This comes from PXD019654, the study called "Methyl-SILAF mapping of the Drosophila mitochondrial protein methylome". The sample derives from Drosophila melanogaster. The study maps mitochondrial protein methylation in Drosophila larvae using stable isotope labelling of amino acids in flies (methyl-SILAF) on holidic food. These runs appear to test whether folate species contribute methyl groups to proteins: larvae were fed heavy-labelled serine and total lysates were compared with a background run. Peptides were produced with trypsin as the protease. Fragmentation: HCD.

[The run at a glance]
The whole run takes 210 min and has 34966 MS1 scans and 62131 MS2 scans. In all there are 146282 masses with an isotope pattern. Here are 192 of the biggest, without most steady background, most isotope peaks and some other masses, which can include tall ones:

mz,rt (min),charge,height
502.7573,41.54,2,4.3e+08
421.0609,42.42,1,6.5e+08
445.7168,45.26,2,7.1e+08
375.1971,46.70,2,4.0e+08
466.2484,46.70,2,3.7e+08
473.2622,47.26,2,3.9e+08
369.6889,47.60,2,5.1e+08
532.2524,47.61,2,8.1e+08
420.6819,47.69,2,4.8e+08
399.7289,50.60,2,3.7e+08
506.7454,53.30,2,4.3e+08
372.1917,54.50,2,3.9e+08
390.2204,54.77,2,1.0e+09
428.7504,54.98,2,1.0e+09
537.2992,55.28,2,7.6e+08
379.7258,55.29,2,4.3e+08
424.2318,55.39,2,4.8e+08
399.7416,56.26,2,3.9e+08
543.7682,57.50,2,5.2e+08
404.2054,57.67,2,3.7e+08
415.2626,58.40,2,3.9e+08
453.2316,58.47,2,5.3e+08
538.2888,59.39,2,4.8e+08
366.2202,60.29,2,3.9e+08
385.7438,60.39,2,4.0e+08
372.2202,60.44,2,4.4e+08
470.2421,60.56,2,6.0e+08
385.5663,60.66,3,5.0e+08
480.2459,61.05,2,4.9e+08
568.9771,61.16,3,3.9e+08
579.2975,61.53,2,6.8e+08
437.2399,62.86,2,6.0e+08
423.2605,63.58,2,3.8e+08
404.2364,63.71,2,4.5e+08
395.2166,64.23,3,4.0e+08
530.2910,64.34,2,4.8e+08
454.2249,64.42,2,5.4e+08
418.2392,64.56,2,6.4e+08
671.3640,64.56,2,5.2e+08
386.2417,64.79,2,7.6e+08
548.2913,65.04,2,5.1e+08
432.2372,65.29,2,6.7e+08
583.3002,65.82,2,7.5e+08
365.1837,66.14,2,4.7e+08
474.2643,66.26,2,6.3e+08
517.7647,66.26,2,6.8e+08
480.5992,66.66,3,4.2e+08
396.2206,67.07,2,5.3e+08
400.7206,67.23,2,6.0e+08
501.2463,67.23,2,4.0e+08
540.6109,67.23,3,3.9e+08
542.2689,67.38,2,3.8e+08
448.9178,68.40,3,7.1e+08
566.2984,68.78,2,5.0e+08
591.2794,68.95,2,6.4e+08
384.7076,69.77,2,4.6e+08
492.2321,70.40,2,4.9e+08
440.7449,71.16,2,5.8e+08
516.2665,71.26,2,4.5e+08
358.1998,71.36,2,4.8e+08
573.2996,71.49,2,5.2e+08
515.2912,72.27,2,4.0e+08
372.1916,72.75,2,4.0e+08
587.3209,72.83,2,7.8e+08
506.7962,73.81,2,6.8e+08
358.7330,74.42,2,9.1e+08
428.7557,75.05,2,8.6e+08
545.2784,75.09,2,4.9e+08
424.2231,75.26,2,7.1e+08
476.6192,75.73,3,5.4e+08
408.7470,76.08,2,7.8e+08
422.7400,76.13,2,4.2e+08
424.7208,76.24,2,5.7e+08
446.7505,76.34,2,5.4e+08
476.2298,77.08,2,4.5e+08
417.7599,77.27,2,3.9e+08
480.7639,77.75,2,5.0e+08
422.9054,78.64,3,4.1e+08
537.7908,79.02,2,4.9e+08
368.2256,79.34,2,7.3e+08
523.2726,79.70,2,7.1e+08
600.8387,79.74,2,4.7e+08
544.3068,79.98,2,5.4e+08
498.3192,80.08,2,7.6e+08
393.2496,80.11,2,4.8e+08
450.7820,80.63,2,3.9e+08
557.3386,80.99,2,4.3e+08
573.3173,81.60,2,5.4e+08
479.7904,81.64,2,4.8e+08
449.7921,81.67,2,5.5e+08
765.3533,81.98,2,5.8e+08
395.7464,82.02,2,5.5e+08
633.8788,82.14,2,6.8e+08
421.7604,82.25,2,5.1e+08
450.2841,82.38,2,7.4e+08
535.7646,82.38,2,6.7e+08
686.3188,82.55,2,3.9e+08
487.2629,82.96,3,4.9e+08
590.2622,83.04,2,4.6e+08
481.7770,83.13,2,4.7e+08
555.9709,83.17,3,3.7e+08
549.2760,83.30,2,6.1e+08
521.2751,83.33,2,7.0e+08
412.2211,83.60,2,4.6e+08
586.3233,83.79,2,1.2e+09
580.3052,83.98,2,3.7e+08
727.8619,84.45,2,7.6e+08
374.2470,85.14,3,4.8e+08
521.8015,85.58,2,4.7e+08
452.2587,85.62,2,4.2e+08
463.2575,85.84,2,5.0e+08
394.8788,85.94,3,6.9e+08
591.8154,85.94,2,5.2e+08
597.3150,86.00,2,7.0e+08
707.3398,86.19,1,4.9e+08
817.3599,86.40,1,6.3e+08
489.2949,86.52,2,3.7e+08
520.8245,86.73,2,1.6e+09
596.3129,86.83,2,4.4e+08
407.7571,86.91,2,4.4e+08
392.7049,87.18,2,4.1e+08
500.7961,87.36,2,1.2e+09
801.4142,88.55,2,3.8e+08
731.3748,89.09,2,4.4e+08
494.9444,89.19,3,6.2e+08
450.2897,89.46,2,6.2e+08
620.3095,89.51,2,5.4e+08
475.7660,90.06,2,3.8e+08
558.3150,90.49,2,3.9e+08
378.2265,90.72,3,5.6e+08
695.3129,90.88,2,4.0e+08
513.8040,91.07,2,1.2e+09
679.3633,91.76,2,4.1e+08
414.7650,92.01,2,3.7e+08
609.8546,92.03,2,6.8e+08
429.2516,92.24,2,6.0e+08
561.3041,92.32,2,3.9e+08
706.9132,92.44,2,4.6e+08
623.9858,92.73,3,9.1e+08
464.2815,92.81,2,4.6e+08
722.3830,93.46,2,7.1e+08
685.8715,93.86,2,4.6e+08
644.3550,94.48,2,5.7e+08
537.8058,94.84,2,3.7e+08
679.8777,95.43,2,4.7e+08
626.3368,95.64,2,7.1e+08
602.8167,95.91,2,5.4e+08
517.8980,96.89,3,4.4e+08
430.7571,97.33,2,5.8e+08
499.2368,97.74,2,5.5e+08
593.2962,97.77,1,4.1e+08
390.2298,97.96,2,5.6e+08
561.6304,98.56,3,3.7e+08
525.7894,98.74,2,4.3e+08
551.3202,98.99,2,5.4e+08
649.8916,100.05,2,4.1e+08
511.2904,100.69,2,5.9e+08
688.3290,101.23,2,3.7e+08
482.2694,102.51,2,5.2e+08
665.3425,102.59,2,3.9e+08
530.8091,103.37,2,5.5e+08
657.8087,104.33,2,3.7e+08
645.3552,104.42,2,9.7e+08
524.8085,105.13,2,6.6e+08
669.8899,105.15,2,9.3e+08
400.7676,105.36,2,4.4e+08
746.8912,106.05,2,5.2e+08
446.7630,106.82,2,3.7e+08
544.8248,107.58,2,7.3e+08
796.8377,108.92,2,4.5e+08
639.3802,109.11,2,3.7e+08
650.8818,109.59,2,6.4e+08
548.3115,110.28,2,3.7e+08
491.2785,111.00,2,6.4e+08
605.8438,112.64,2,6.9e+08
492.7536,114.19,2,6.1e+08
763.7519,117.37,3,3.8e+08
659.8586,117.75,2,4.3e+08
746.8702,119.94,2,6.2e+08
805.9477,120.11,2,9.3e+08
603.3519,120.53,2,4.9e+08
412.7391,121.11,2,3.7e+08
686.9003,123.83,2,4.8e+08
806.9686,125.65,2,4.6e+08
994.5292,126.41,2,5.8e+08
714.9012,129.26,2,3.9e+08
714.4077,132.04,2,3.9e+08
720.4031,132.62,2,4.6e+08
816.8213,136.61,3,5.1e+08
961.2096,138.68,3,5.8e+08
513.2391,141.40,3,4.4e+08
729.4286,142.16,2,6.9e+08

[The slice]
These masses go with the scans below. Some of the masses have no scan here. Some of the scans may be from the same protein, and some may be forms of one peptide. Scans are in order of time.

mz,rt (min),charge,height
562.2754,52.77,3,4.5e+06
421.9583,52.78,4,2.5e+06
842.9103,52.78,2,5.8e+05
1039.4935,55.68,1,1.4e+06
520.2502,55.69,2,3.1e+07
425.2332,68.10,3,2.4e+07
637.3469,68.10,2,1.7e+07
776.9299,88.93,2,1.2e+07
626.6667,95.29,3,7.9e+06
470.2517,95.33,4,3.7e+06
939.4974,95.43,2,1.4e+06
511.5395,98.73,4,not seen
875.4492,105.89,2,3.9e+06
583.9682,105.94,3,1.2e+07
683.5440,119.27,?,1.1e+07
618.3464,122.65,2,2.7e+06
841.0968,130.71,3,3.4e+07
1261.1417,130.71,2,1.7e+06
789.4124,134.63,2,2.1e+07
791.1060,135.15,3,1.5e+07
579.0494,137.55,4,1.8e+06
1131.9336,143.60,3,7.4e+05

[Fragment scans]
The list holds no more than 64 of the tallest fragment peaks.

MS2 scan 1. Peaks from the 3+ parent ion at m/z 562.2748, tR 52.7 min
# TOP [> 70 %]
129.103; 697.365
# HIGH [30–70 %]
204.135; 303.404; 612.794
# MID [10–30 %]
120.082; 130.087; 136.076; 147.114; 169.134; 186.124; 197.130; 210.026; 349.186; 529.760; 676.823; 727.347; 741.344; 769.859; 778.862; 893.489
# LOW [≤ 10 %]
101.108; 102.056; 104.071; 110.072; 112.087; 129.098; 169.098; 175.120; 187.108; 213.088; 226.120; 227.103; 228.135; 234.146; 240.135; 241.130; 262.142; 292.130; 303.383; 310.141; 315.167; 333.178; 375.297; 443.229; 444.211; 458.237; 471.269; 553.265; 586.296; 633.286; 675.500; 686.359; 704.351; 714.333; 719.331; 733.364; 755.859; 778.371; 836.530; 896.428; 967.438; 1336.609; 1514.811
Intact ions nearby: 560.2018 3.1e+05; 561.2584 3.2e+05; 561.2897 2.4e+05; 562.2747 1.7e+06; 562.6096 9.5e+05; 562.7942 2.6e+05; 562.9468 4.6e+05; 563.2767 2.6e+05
Best hit: TRAEQFYRGDQEGK 0.99
Identified fragments: 129.103 (y1-H2O) | 204.135 (y2) | 612.794 (b10^2+) | 741.344 (b12^2+) | 147.114 (y1) | 130.087 (y1-NH3) | 120.082 (imm F) | 769.859 (b13^2+) | 136.076 (imm Y) | 676.823 (b11^2+) | 186.124 (y2-H2O) | 241.130 (b2-NH3) | 458.237 (b4) | 102.056 (imm E) | 633.286 (y6) | 586.296 (b5) | 315.167 (y3-H2O) | 444.211 (y4-NH3) | 733.364 (b6) | 714.333 (y12^2+) | 443.229 (y4-H2O) | 333.178 (y3) | 896.428 (b7) | 101.108 (imm K) | 112.087 (imm R-NH3) | 187.108 (y2-NH3)

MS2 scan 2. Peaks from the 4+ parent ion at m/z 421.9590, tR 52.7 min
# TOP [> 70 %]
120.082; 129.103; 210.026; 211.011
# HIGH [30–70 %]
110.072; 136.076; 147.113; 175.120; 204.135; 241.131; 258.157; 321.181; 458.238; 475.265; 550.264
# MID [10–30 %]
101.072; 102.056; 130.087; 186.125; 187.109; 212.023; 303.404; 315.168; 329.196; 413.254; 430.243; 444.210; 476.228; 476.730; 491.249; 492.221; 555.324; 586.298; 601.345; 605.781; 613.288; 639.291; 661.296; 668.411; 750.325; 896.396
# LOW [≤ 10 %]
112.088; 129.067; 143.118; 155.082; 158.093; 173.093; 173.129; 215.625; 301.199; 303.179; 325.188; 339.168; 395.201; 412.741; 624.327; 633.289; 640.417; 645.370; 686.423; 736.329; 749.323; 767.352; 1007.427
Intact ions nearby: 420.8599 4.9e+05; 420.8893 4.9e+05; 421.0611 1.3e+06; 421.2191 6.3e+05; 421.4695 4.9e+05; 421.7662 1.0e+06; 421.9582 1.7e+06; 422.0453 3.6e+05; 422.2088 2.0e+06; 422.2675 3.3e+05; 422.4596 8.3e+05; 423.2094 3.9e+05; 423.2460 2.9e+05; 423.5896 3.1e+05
Same neutral mass as scan 1, in a different charge state and at about the same time. Recurring here: that scan's b4, b5, y1, y2 and y6.
Best hit: TRAEQFYRGDQEGK 0.99
Identified fragments: 129.103 (y1-H2O) | 120.082 (imm F) | 204.135 (y2) | 458.238 (b4) | 550.264 (y9^2+) | 136.076 (imm Y) | 147.113 (y1) | 241.131 (b2-NH3) | 258.157 (b2) | 130.087 (y1-NH3) | 586.298 (b5) | 102.056 (imm E) | 476.730 (y8^2+) | 329.196 (b3) | 101.072 (imm Q) | 444.210 (y4-NH3) | 186.125 (y2-H2O) | 492.221 (int. YRGD) | 430.243 (a4) | 605.781 (y10-NH3^2+) | 315.168 (y3-H2O) | 187.109 (y2-NH3) | 112.088 (imm R-NH3) | 395.201 (y7^2+) | 301.199 (a3) | 633.289 (y6)

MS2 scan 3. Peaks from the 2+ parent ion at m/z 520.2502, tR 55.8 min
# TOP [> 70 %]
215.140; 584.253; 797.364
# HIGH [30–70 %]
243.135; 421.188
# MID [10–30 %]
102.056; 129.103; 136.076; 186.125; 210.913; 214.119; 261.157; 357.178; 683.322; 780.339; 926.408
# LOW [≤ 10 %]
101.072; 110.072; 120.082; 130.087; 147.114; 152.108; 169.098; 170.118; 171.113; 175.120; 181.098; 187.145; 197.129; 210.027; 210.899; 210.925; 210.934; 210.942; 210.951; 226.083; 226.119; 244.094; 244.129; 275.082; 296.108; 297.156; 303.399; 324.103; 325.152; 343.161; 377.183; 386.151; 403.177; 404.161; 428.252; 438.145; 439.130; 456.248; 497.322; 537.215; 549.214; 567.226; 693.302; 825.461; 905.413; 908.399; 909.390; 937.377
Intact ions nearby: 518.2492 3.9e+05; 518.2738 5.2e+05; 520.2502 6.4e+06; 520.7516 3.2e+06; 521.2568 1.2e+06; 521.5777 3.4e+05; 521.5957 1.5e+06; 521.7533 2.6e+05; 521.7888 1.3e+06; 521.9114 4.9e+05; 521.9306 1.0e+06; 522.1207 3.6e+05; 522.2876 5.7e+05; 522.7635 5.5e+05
Best hit: LENVYC[+57.0215]NK 0.99
Identified fragments: 215.140 (a2) | 797.364 (y6) | 584.253 (y4) | 243.135 (b2) | 421.188 (y3) | 129.103 (y1-H2O) | 926.408 (y7) | 261.157 (y2) | 357.178 (b3) | 683.322 (y5) | 186.125 (int. NV-CO) | 214.119 (int. NV) | 102.056 (imm E) | 136.076 (imm Y) | 780.339 (y6-NH3) | 404.161 (y3-NH3) | 324.103 (int. YC[+57.0215]) | 377.183 (int. NVY) | 244.094 (int. EN) | 147.114 (y1) | 428.252 (a4) | 567.226 (y4-NH3) | 908.399 (y7-H2O) | 130.087 (y1-NH3) | 275.082 (int. C[+57.0215]N) | 403.177 (y3-H2O) | 438.145 (int. YC[+57.0215]N) | 325.152 (int. ENV-H2O) | 537.215 (int. NVYC[+57.0215]) | 343.161 (int. ENV) | 456.248 (b4) | 226.083 (int. EN-H2O) | 244.129 (y2-NH3) | 296.108 (int. YC[+57.0215]-CO)

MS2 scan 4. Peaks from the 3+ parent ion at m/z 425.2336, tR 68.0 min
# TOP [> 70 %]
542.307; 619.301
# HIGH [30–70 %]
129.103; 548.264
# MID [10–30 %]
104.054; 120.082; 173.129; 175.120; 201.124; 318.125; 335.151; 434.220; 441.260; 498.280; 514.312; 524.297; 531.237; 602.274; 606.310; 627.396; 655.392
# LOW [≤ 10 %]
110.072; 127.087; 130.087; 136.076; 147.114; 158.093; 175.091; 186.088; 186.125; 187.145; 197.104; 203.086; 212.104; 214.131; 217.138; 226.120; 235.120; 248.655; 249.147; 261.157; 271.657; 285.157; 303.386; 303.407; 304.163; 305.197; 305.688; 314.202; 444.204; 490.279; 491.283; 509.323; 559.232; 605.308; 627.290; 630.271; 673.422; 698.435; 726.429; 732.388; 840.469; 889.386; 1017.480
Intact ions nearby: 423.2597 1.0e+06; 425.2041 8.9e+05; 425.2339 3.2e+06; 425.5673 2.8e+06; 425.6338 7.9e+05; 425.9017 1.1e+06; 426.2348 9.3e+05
Best hit: GRLNTLANVC[+57.0215]R 0.99
Identified fragments: 619.301 (y5) | 542.307 (b5) | 548.264 (y4) | 514.312 (a5) | 175.120 (y1) | 524.297 (b5-H2O) | 434.220 (y3) | 335.151 (y2) | 602.274 (y5-NH3) | 441.260 (b4) | 655.392 (b6) | 531.237 (y4-NH3) | 318.125 (y2-NH3) | 627.396 (a6) | 186.088 (int. AN) | 726.429 (b7) | 285.157 (int. ANV) | 271.657 (b5^2+) | 197.104 (b2-NH3) | 158.093 (y1-NH3) | 698.435 (a7) | 732.388 (y6) | 840.469 (b8) | 214.131 (b2)

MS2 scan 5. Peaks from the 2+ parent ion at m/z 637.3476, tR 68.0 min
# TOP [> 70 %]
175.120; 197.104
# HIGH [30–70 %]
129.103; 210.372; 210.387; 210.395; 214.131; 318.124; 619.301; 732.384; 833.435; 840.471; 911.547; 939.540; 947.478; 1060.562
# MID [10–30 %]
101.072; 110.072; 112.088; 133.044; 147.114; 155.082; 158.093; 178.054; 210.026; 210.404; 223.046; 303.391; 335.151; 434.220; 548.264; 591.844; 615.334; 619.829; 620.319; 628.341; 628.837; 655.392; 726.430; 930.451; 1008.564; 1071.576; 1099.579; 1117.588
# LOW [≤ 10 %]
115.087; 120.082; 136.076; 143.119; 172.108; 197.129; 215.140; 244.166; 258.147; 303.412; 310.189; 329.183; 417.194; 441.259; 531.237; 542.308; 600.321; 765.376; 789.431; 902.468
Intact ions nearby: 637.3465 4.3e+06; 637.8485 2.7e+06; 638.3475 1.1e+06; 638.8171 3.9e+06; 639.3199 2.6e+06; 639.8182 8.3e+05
The same neutral mass as scan 4, in a different charge state and at about the same time. The peaks in common include that scan's b7, b8, y1, y2, y3, y4, y5 and y6.
Best hit: GRLNTLANVC[+57.0215]R 0.99
Identified fragments: 175.120 (y1) | 197.104 (b2-NH3) | 1060.562 (y9) | 619.301 (y5) | 840.471 (b8) | 947.478 (y8) | 318.124 (y2-NH3) | 833.435 (y7) | 732.384 (y6) | 214.131 (b2) | 939.540 (b9) | 911.547 (a9) | 726.430 (b7) | 1099.579 (b10) | 628.837 (p-NH3^2+) | 335.151 (y2) | 548.264 (y4) | 112.088 (imm R-NH3) | 1071.576 (a10) | 158.093 (y1-NH3) | 655.392 (b6) | 930.451 (y8-NH3) | 133.044 (imm C(cam)) | 434.220 (y3) | 628.341 (p-H2O^2+) | 531.237 (y4-NH3) | 417.194 (y3-NH3) | 310.189 (b3-NH3) | 542.308 (b5) | 600.321 (y10-NH3^2+) | 197.129 (int. TL-H2O) | 215.140 (int. TL) | 441.259 (b4) | 329.183 (int. LNT)

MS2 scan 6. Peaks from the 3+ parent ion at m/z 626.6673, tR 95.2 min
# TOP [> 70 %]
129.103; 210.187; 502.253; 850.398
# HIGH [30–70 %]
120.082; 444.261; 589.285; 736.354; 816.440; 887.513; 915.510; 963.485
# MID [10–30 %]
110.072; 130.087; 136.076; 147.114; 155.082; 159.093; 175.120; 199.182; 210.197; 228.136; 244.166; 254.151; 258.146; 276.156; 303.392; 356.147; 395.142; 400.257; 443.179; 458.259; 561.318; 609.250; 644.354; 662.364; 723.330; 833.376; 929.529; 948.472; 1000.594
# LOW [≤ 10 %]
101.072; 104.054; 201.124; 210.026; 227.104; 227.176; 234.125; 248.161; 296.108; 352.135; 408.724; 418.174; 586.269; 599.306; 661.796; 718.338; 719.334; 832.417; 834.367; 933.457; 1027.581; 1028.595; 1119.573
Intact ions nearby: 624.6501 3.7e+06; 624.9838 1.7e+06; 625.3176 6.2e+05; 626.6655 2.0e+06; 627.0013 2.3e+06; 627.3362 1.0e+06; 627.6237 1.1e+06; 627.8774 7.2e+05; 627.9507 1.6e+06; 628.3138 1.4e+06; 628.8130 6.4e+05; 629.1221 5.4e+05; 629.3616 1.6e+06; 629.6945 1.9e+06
Best hit: KRFETPGVLNFSPEEK 0.99
Identified fragments: 502.253 (y4) | 129.103 (y1-H2O) | 850.398 (y7) | 915.510 (b8) | 589.285 (y5) | 736.354 (y6) | 887.513 (a8) | 963.485 (y8) | 816.440 (b7) | 120.082 (imm F) | 458.259 (b8^2+) | 147.114 (y1) | 276.156 (y2) | 228.136 (int. LN) | 662.364 (b5) | 356.147 (int. PEE) | 644.354 (b5-H2O) | 258.146 (y2-H2O) | 833.376 (y7-NH3) | 155.082 (int. PG) | 254.151 (int. PGV) | 130.087 (y1-NH3) | 443.179 (int. SPEE) | 1000.594 (a9) | 561.318 (b4) | 408.724 (b7^2+) | 1028.595 (b9) | 719.334 (y6-NH3) | 718.338 (y6-H2O) | 227.104 (int. PE) | 1119.573 (y10)

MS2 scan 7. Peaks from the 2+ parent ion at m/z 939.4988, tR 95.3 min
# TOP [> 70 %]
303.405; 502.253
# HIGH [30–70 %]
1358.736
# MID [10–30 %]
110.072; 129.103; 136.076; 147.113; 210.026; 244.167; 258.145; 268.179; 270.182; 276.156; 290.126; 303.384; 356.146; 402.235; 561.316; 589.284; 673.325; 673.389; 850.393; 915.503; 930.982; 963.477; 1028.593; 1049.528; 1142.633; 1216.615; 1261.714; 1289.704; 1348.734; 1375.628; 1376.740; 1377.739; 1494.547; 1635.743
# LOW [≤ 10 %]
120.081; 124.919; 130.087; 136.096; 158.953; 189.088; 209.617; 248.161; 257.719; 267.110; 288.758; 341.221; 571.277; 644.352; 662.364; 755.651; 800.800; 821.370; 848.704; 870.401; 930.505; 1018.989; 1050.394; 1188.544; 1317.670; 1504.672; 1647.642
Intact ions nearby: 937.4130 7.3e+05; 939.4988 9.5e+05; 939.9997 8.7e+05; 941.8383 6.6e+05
The same neutral mass as scan 6, at another charge and at about the same time. Shared peaks include that scan's b8, b9, y1, y2, y4, y5, y7 and y8.
Best hit: KRFETPGVLNFSPEEK 0.99
Identified fragments: 502.253 (y4) | 1358.736 (b12-H2O) | 276.156 (y2) | 129.103 (y1-H2O) | 147.113 (y1) | 589.284 (y5) | 258.145 (y2-H2O) | 561.316 (b4) | 356.146 (int. PEE) | 1142.633 (b10) | 1377.739 (b12 isotope) | 915.503 (b8) | 1376.740 (b12) | 1216.615 (y11) | 930.982 (p-NH3^2+) | 1289.704 (b11) | 963.477 (y8) | 270.182 (int. GVL) | 1028.593 (b9) | 850.393 (y7) | 1348.734 (a12) | 1261.714 (a11) | 268.179 (b2-NH3) | 662.364 (b5) | 644.352 (b5-H2O) | 1317.670 (y12) | 130.087 (y1-NH3) | 571.277 (y5-H2O) | 120.081 (imm F)

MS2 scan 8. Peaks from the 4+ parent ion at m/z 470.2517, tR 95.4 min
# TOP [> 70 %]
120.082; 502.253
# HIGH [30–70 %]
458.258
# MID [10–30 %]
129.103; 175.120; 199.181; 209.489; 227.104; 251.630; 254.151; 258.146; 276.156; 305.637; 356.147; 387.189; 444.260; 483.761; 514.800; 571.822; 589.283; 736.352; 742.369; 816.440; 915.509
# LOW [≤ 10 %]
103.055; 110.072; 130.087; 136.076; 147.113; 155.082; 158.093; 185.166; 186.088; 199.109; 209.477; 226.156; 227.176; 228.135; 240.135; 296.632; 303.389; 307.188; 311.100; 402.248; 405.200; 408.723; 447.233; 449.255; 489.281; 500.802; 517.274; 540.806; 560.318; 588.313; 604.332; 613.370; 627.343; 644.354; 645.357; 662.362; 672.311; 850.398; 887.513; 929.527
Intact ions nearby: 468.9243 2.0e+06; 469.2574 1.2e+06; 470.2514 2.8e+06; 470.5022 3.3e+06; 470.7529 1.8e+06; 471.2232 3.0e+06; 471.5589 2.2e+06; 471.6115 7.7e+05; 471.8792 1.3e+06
The same neutral mass as scan 6, in a different charge state and at about the same time. The peaks in common include that scan's b8, b8^2+, y1, y2, y4, y5, y6 and y7.
Best hit: KRFETPGVLNFSPEEK 0.99
Identified fragments: 120.082 (imm F) | 502.253 (y4) | 458.258 (b8^2+) | 589.283 (y5) | 258.146 (y2-H2O) | 276.156 (y2) | 571.822 (b10^2+) | 129.103 (y1-H2O) | 227.104 (int. PE) | 816.440 (b7) | 915.509 (b8) | 387.189 (y3-H2O) | 356.147 (int. PEE) | 514.800 (b9^2+) | 251.630 (y4^2+) | 736.352 (y6) | 254.151 (int. PGV) | 155.082 (int. PG) | 147.113 (y1) | 408.723 (b7^2+) | 228.135 (int. LN) | 449.255 (b8-H2O^2+) | 645.357 (b11^2+) | 199.109 (int. TP) | 662.362 (b5) | 405.200 (y3) | 644.354 (b5-H2O) | 130.087 (y1-NH3) | 850.398 (y7) | 887.513 (a8)

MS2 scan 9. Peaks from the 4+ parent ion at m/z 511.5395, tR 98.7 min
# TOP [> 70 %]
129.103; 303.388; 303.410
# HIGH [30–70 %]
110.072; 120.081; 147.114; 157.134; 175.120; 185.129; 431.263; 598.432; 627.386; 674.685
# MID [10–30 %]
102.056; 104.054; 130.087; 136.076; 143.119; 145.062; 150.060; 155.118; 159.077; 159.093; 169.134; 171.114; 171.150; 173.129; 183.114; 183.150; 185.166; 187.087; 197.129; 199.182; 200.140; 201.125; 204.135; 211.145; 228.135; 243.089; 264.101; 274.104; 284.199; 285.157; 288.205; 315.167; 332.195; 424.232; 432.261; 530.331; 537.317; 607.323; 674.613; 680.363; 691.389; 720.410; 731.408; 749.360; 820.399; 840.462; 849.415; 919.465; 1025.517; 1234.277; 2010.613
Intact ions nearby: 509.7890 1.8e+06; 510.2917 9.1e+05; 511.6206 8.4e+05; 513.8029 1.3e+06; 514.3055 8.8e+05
Best hit: LAVVANPSHLEAVDPVVQGK 0.90
Identified fragments: 129.103 (y1-H2O) | 185.129 (b2) | 627.386 (y6) | 431.263 (y4) | 157.134 (a2) | 110.072 (imm H) | 147.114 (y1) | 130.087 (y1-NH3) | 284.199 (b3) | 332.195 (y3) | 204.135 (y2) | 530.331 (y5) | 315.167 (y3-NH3) | 102.056 (imm E) | 285.157 (int. VAN)

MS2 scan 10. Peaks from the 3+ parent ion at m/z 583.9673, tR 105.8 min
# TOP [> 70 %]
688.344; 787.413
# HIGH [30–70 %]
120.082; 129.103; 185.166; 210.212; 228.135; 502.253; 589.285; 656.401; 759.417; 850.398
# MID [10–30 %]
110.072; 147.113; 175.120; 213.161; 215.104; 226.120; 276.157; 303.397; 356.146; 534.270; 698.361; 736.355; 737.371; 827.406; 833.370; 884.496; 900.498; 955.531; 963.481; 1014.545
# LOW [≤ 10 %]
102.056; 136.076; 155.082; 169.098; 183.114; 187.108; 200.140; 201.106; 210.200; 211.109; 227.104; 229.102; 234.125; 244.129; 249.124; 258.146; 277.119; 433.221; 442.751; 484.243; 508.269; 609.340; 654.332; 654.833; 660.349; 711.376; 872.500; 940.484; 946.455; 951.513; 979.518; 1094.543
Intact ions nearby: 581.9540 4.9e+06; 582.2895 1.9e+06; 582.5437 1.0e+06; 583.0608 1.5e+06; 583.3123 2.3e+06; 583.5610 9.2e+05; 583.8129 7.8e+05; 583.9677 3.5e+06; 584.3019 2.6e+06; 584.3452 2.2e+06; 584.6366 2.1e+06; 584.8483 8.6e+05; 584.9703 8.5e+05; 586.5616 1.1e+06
Compared with scan 8, this peptide measures about 128.10 Da lighter. The peaks in common include that scan's y1, y2, y4, y5, y6 and y7. Shifted by that mass: that scan's b5 to 534.270 (b4 here), b7 to 688.344 (b6 here), b8 to 787.413 (b7 here).
Best hit: RFETPGVLNFSPEEK 0.99
Identified fragments: 688.344 (b6) | 787.413 (b7) | 120.082 (imm F) | 502.253 (y4) | 759.417 (a7) | 850.398 (y7) | 129.103 (y1-H2O) | 589.285 (y5) | 228.135 (int. LN) | 185.166 (int. VL-CO) | 213.161 (int. VL) | 736.355 (y6) | 534.270 (b4) | 276.157 (y2) | 356.146 (int. PEE) | 963.481 (y8) | 900.498 (b8) | 833.370 (y7-NH3) | 147.113 (y1) | 1014.545 (b9) | 258.146 (y2-H2O) | 946.455 (y8-NH3) | 227.104 (int. PE) | 872.500 (a8) | 200.140 (int. LN-CO) | 277.119 (int. FE) | 433.221 (b3) | 249.124 (int. FE-CO) | 660.349 (a6) | 484.243 (y4-H2O) | 155.082 (int. PG) | 102.056 (imm E)

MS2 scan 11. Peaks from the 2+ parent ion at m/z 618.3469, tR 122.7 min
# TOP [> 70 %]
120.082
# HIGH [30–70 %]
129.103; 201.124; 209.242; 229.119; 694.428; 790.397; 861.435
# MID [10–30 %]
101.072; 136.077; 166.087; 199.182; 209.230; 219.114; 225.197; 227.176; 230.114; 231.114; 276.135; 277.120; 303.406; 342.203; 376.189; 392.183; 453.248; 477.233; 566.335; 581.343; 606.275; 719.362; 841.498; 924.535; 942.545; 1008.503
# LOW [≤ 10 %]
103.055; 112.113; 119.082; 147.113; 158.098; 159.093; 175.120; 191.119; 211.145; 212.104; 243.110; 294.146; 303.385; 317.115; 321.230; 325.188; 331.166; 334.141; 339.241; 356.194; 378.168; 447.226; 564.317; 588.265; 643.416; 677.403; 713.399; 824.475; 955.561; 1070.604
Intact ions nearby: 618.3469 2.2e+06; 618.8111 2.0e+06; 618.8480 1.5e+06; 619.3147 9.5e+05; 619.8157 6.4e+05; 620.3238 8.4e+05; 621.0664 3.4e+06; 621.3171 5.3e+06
Best hit: KPLNQIFTQF 0.99
Identified fragments: 120.082 (imm F) | 694.428 (b6) | 276.135 (y2-H2O) | 841.498 (b7) | 277.120 (y2-NH3) | 166.087 (y1) | 581.343 (b5) | 101.072 (imm Q) | 453.248 (int. PLNQ) | 924.535 (b8-H2O) | 566.335 (int. PLNQI) | 942.545 (b8) | 378.168 (y3-NH3) | 325.188 (int. PLN) | 1070.604 (b9) | 294.146 (y2) | 356.194 (int. LNQ) | 321.230 (b3-H2O) | 564.317 (b5-NH3) | 824.475 (b7-NH3) | 713.399 (int. PLNQIF) | 339.241 (b3) | 677.403 (b6-NH3)

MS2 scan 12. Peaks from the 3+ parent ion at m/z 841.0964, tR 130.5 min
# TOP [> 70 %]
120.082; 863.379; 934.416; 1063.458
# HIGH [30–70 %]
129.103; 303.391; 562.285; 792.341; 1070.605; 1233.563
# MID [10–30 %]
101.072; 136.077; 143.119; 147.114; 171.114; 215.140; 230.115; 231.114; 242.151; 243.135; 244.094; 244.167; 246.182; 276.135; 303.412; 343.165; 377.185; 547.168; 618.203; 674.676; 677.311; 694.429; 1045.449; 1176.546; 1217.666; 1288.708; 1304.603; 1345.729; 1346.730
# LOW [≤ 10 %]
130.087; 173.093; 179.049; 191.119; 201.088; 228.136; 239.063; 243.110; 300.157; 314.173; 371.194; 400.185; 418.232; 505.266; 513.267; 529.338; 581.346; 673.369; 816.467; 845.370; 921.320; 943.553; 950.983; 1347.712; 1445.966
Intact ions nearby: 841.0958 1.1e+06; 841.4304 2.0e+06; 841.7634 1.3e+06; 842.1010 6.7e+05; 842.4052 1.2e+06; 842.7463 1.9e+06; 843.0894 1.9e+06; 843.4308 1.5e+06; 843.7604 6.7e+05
Relative to scan 11, the neutral mass is about 1285.59 Da heavier. Recurring here: that scan's b5, b6 and b9.
Best hit: KPLNQIFTQFAGLEAADDGSGDVK 0.99
Identified fragments: 120.082 (imm F) | 934.416 (y10) | 863.379 (y9) | 1063.458 (y11) | 792.341 (y8) | 129.103 (y1-H2O) | 1070.605 (b9) | 562.285 (y6) | 1233.563 (y13) | 677.311 (y7) | 246.182 (y2) | 1304.603 (y14) | 147.114 (y1) | 694.429 (b6) | 1346.730 (b12 isotope) | 101.072 (imm Q) | 1045.449 (y11-H2O) | 1345.729 (b12) | 230.115 (int. TQ) | 143.119 (int. GL-CO) | 1176.546 (y12) | 1288.708 (b11) | 1217.666 (b10) | 276.135 (int. QF) | 377.185 (int. FTQ) | 243.135 (int. LE) | 171.114 (int. GL) | 215.140 (int. LE-CO) | 242.151 (int. QI) | 581.346 (b5) | 243.110 (int. NQ) | 418.232 (y4) | 673.369 (b12^2+) | 130.087 (y1-NH3) | 201.088 (int. EA) | 300.157 (int. GLE) | 505.266 (y5) | 371.194 (int. AGLE) | 173.093 (int. EA-CO) | 845.370 (y9-H2O) | 228.136 (int. LN) | 314.173 (int. LEA)

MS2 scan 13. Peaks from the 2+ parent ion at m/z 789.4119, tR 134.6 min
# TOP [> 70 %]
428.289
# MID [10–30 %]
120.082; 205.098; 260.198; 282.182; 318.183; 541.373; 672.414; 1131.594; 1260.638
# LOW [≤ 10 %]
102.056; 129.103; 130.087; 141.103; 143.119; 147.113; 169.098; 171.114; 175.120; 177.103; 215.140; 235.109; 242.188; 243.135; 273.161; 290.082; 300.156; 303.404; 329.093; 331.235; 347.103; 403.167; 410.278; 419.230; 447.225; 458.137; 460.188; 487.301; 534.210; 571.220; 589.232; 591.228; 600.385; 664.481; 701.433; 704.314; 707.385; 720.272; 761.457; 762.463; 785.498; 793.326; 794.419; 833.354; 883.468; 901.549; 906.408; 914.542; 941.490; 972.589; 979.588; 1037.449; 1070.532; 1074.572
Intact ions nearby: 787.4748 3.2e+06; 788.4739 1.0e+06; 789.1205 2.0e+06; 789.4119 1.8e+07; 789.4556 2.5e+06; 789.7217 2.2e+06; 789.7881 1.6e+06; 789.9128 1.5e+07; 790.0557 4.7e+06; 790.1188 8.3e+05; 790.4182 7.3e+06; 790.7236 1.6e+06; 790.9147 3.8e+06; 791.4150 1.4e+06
Best hit: FGLEGC[+57.0215]EIMIPALK 0.99
Identified fragments: 428.289 (y4) | 1131.594 (y10) | 205.098 (b2) | 672.414 (y6) | 120.082 (imm F) | 318.183 (b3) | 260.198 (y2) | 541.373 (y5) | 282.182 (int. IPA) | 1260.638 (y11) | 914.542 (y8) | 785.498 (y7) | 169.098 (int. PA) | 243.135 (int. LE) | 1074.572 (y9) | 171.114 (int. GL) | 300.156 (int. GLE) | 143.119 (int. GL-CO) | 147.113 (y1) | 447.225 (b4) | 329.093 (int. EGC[+57.0215]-H2O) | 419.230 (a4) | 215.140 (int. LE-CO) | 347.103 (int. EGC[+57.0215]) | 1037.449 (b9) | 129.103 (y1-H2O) | 460.188 (int. LEGC[+57.0215]) | 331.235 (y3) | 130.087 (y1-NH3) | 410.278 (y4-H2O) | 403.167 (int. C[+57.0215]EI) | 177.103 (a2) | 102.056 (imm E) | 906.408 (b8) | 290.082 (int. C[+57.0215]E) | 242.188 (y2-H2O) | 141.103 (int. PA-CO) | 793.326 (b7) | 534.210 (int. C[+57.0215]EIM)
Another precursor seems to contribute: DFVLHTAVNDGQEFSGSIFQR (3+), giving 175.120 (y1) | 707.385 (y6) | 794.419 (y7) | 883.468 (b8) | 941.490 (y8) | 1070.532 (y9)

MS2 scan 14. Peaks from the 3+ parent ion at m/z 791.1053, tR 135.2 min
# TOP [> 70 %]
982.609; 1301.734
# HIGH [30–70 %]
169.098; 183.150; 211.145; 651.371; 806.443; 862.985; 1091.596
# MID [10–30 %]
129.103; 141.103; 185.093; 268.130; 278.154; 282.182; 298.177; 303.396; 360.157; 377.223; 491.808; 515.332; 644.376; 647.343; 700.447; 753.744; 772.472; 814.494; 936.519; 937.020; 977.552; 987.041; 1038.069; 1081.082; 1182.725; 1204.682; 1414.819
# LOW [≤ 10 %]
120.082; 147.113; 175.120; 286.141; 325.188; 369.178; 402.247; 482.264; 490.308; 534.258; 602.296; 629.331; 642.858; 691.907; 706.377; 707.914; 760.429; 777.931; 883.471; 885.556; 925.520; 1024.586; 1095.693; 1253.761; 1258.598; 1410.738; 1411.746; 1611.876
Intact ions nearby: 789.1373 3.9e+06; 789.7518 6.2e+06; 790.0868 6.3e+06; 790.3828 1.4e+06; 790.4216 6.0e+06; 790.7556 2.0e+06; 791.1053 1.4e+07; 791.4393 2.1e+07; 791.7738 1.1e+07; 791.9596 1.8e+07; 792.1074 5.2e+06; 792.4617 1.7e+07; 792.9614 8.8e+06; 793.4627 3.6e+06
Best hit: LPSTTFIGGDEASLPLKEILNR 0.99
Identified fragments: 982.609 (y8) | 183.150 (a2) | 806.443 (y15^2+) | 211.145 (b2) | 862.985 (y16^2+) | 937.020 (y17^2+ isotope) | 491.808 (y8^2+) | 644.376 (y5) | 1081.082 (y20^2+) | 936.519 (y17^2+) | 772.472 (y6) | 987.041 (y18^2+) | 1182.725 (y10) | 647.343 (b6) | 268.130 (int. PST-H2O) | 515.332 (y4) | 185.093 (int. PS) | 298.177 (b3) | 534.258 (int. PSTTF) | 1095.693 (y9) | 1611.876 (y15) | 175.120 (y1) | 120.082 (imm F) | 777.931 (y14^2+) | 885.556 (y7) | 1253.761 (y11) | 1258.598 (b13-H2O) | 629.331 (b6-H2O) | 402.247 (y3) | 760.429 (b7) | 482.264 (b5-H2O) | 286.141 (int. PST) | 691.907 (y12^2+)
Another precursor seems to contribute: APLPLNYNPLLVMK (2+), giving 147.113 (y1) | 169.098 (b2) | 278.154 (y2) | 282.182 (b3) | 377.223 (y3) | 490.308 (y4) | 700.447 (y6) | 814.494 (y7) | 883.471 (b8) | 977.552 (y8) | 1091.596 (y9) | 1204.682 (y10) | 1301.734 (y11) | 1414.819 (y12)

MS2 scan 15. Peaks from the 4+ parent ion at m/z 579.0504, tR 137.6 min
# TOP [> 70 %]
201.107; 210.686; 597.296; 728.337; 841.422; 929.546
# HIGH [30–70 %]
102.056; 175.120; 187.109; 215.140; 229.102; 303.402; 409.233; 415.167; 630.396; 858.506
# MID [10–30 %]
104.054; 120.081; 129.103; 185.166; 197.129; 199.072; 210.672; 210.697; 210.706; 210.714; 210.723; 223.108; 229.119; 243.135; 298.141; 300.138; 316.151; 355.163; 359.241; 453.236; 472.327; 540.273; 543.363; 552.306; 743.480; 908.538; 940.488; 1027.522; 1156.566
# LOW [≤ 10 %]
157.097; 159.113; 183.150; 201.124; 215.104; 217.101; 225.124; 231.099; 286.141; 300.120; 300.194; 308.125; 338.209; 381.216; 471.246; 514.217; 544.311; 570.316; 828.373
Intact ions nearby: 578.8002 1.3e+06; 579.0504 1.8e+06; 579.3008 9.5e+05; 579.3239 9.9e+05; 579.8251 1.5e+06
Best hit: EIIDVSTELGVESVIMGMPHR selected as M+1 0.99
Identified fragments: 597.296 (y5) | 728.337 (y6) | 841.422 (y7) | 409.233 (y3) | 175.120 (y1) | 102.056 (a1) | 215.140 (a2) | 453.236 (b4-H2O) | 1027.522 (y9) | 540.273 (y4) | 1156.566 (y10) | 298.141 (int. VES-H2O) | 243.135 (b2) | 104.054 (imm M) | 552.306 (b5-H2O) | 316.151 (int. VES) | 940.488 (y8) | 471.246 (b4) | 570.316 (b5) | 338.209 (b3-H2O) | 286.141 (int. GVE) | 300.194 (int. SVI) | 225.124 (b2-H2O)

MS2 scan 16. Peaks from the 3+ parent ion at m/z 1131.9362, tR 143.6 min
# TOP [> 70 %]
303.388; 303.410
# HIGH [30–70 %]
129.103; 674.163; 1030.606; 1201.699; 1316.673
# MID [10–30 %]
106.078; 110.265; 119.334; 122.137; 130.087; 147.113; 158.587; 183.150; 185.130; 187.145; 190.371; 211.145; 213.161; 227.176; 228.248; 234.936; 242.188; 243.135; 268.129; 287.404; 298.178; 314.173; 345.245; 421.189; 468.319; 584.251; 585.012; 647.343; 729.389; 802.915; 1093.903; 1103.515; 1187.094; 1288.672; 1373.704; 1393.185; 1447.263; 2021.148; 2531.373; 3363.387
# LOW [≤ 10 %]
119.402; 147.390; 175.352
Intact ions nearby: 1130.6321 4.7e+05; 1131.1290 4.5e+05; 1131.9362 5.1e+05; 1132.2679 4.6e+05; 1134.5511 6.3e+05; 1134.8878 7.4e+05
Best hit: LPSTTFIGGDEASLPLKEILNRLENVYC[+57.0215]NK selected as M+2 0.50
Identified fragments: 1316.673 (y23^2+) | 129.103 (y1-H2O) | 183.150 (a2) | 647.343 (b6) | 421.189 (y3) | 211.145 (b2) | 584.251 (y4) | 130.087 (y1-NH3) | 298.178 (b3) | 147.113 (y1)

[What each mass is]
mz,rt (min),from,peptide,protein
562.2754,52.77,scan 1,TRAEQFYRGDQEGK,Ogdh1
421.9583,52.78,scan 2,TRAEQFYRGDQEGK,Ogdh1
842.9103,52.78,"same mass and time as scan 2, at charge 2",TRAEQFYRGDQEGK,Ogdh1
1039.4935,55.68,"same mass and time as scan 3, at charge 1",LENVYC[+57.0215]NK,Ogdh1
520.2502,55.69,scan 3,LENVYC[+57.0215]NK,Ogdh1
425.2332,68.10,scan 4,GRLNTLANVC[+57.0215]R,Ogdh1
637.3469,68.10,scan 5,GRLNTLANVC[+57.0215]R,Ogdh1
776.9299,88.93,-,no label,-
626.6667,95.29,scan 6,KRFETPGVLNFSPEEK,Ogdh1
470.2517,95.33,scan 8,KRFETPGVLNFSPEEK,Ogdh1
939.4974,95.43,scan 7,KRFETPGVLNFSPEEK,Ogdh1
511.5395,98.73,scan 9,LAVVANPSHLEAVDPVVQGK,Ogdh1
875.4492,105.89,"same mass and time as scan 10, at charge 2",RFETPGVLNFSPEEK,Ogdh1
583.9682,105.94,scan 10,RFETPGVLNFSPEEK,Ogdh1
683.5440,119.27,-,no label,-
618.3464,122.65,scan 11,KPLNQIFTQF,Ogdh1
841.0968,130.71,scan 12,KPLNQIFTQFAGLEAADDGSGDVK,Ogdh1
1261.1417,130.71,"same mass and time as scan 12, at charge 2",KPLNQIFTQFAGLEAADDGSGDVK,Ogdh1
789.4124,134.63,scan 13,FGLEGC[+57.0215]EIMIPALK,Ogdh1
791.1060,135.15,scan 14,LPSTTFIGGDEASLPLKEILNR,Ogdh1
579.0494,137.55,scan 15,EIIDVSTELGVESVIMGMPHR selected as M+1,Ogdh1
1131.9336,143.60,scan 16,LPSTTFIGGDEASLPLKEILNRLENVYC[+57.0215]NK selected as M+2 (uncertain),"Ogdh1, if the peptide is right"

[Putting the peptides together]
- Scans 1, 2, 3, 4, 5, 6, 7, 8, 9, 10, 11, 12, 13, 14 and 15: 11 peptides of 2-oxoglutarate dehydrogenase, mitochondrial (Ogdh1, A8JNU6). These scans cover residues 183-212, 231-246, 273-342 and 362-395 of its 1105 residues. Scan 16 may belong here too.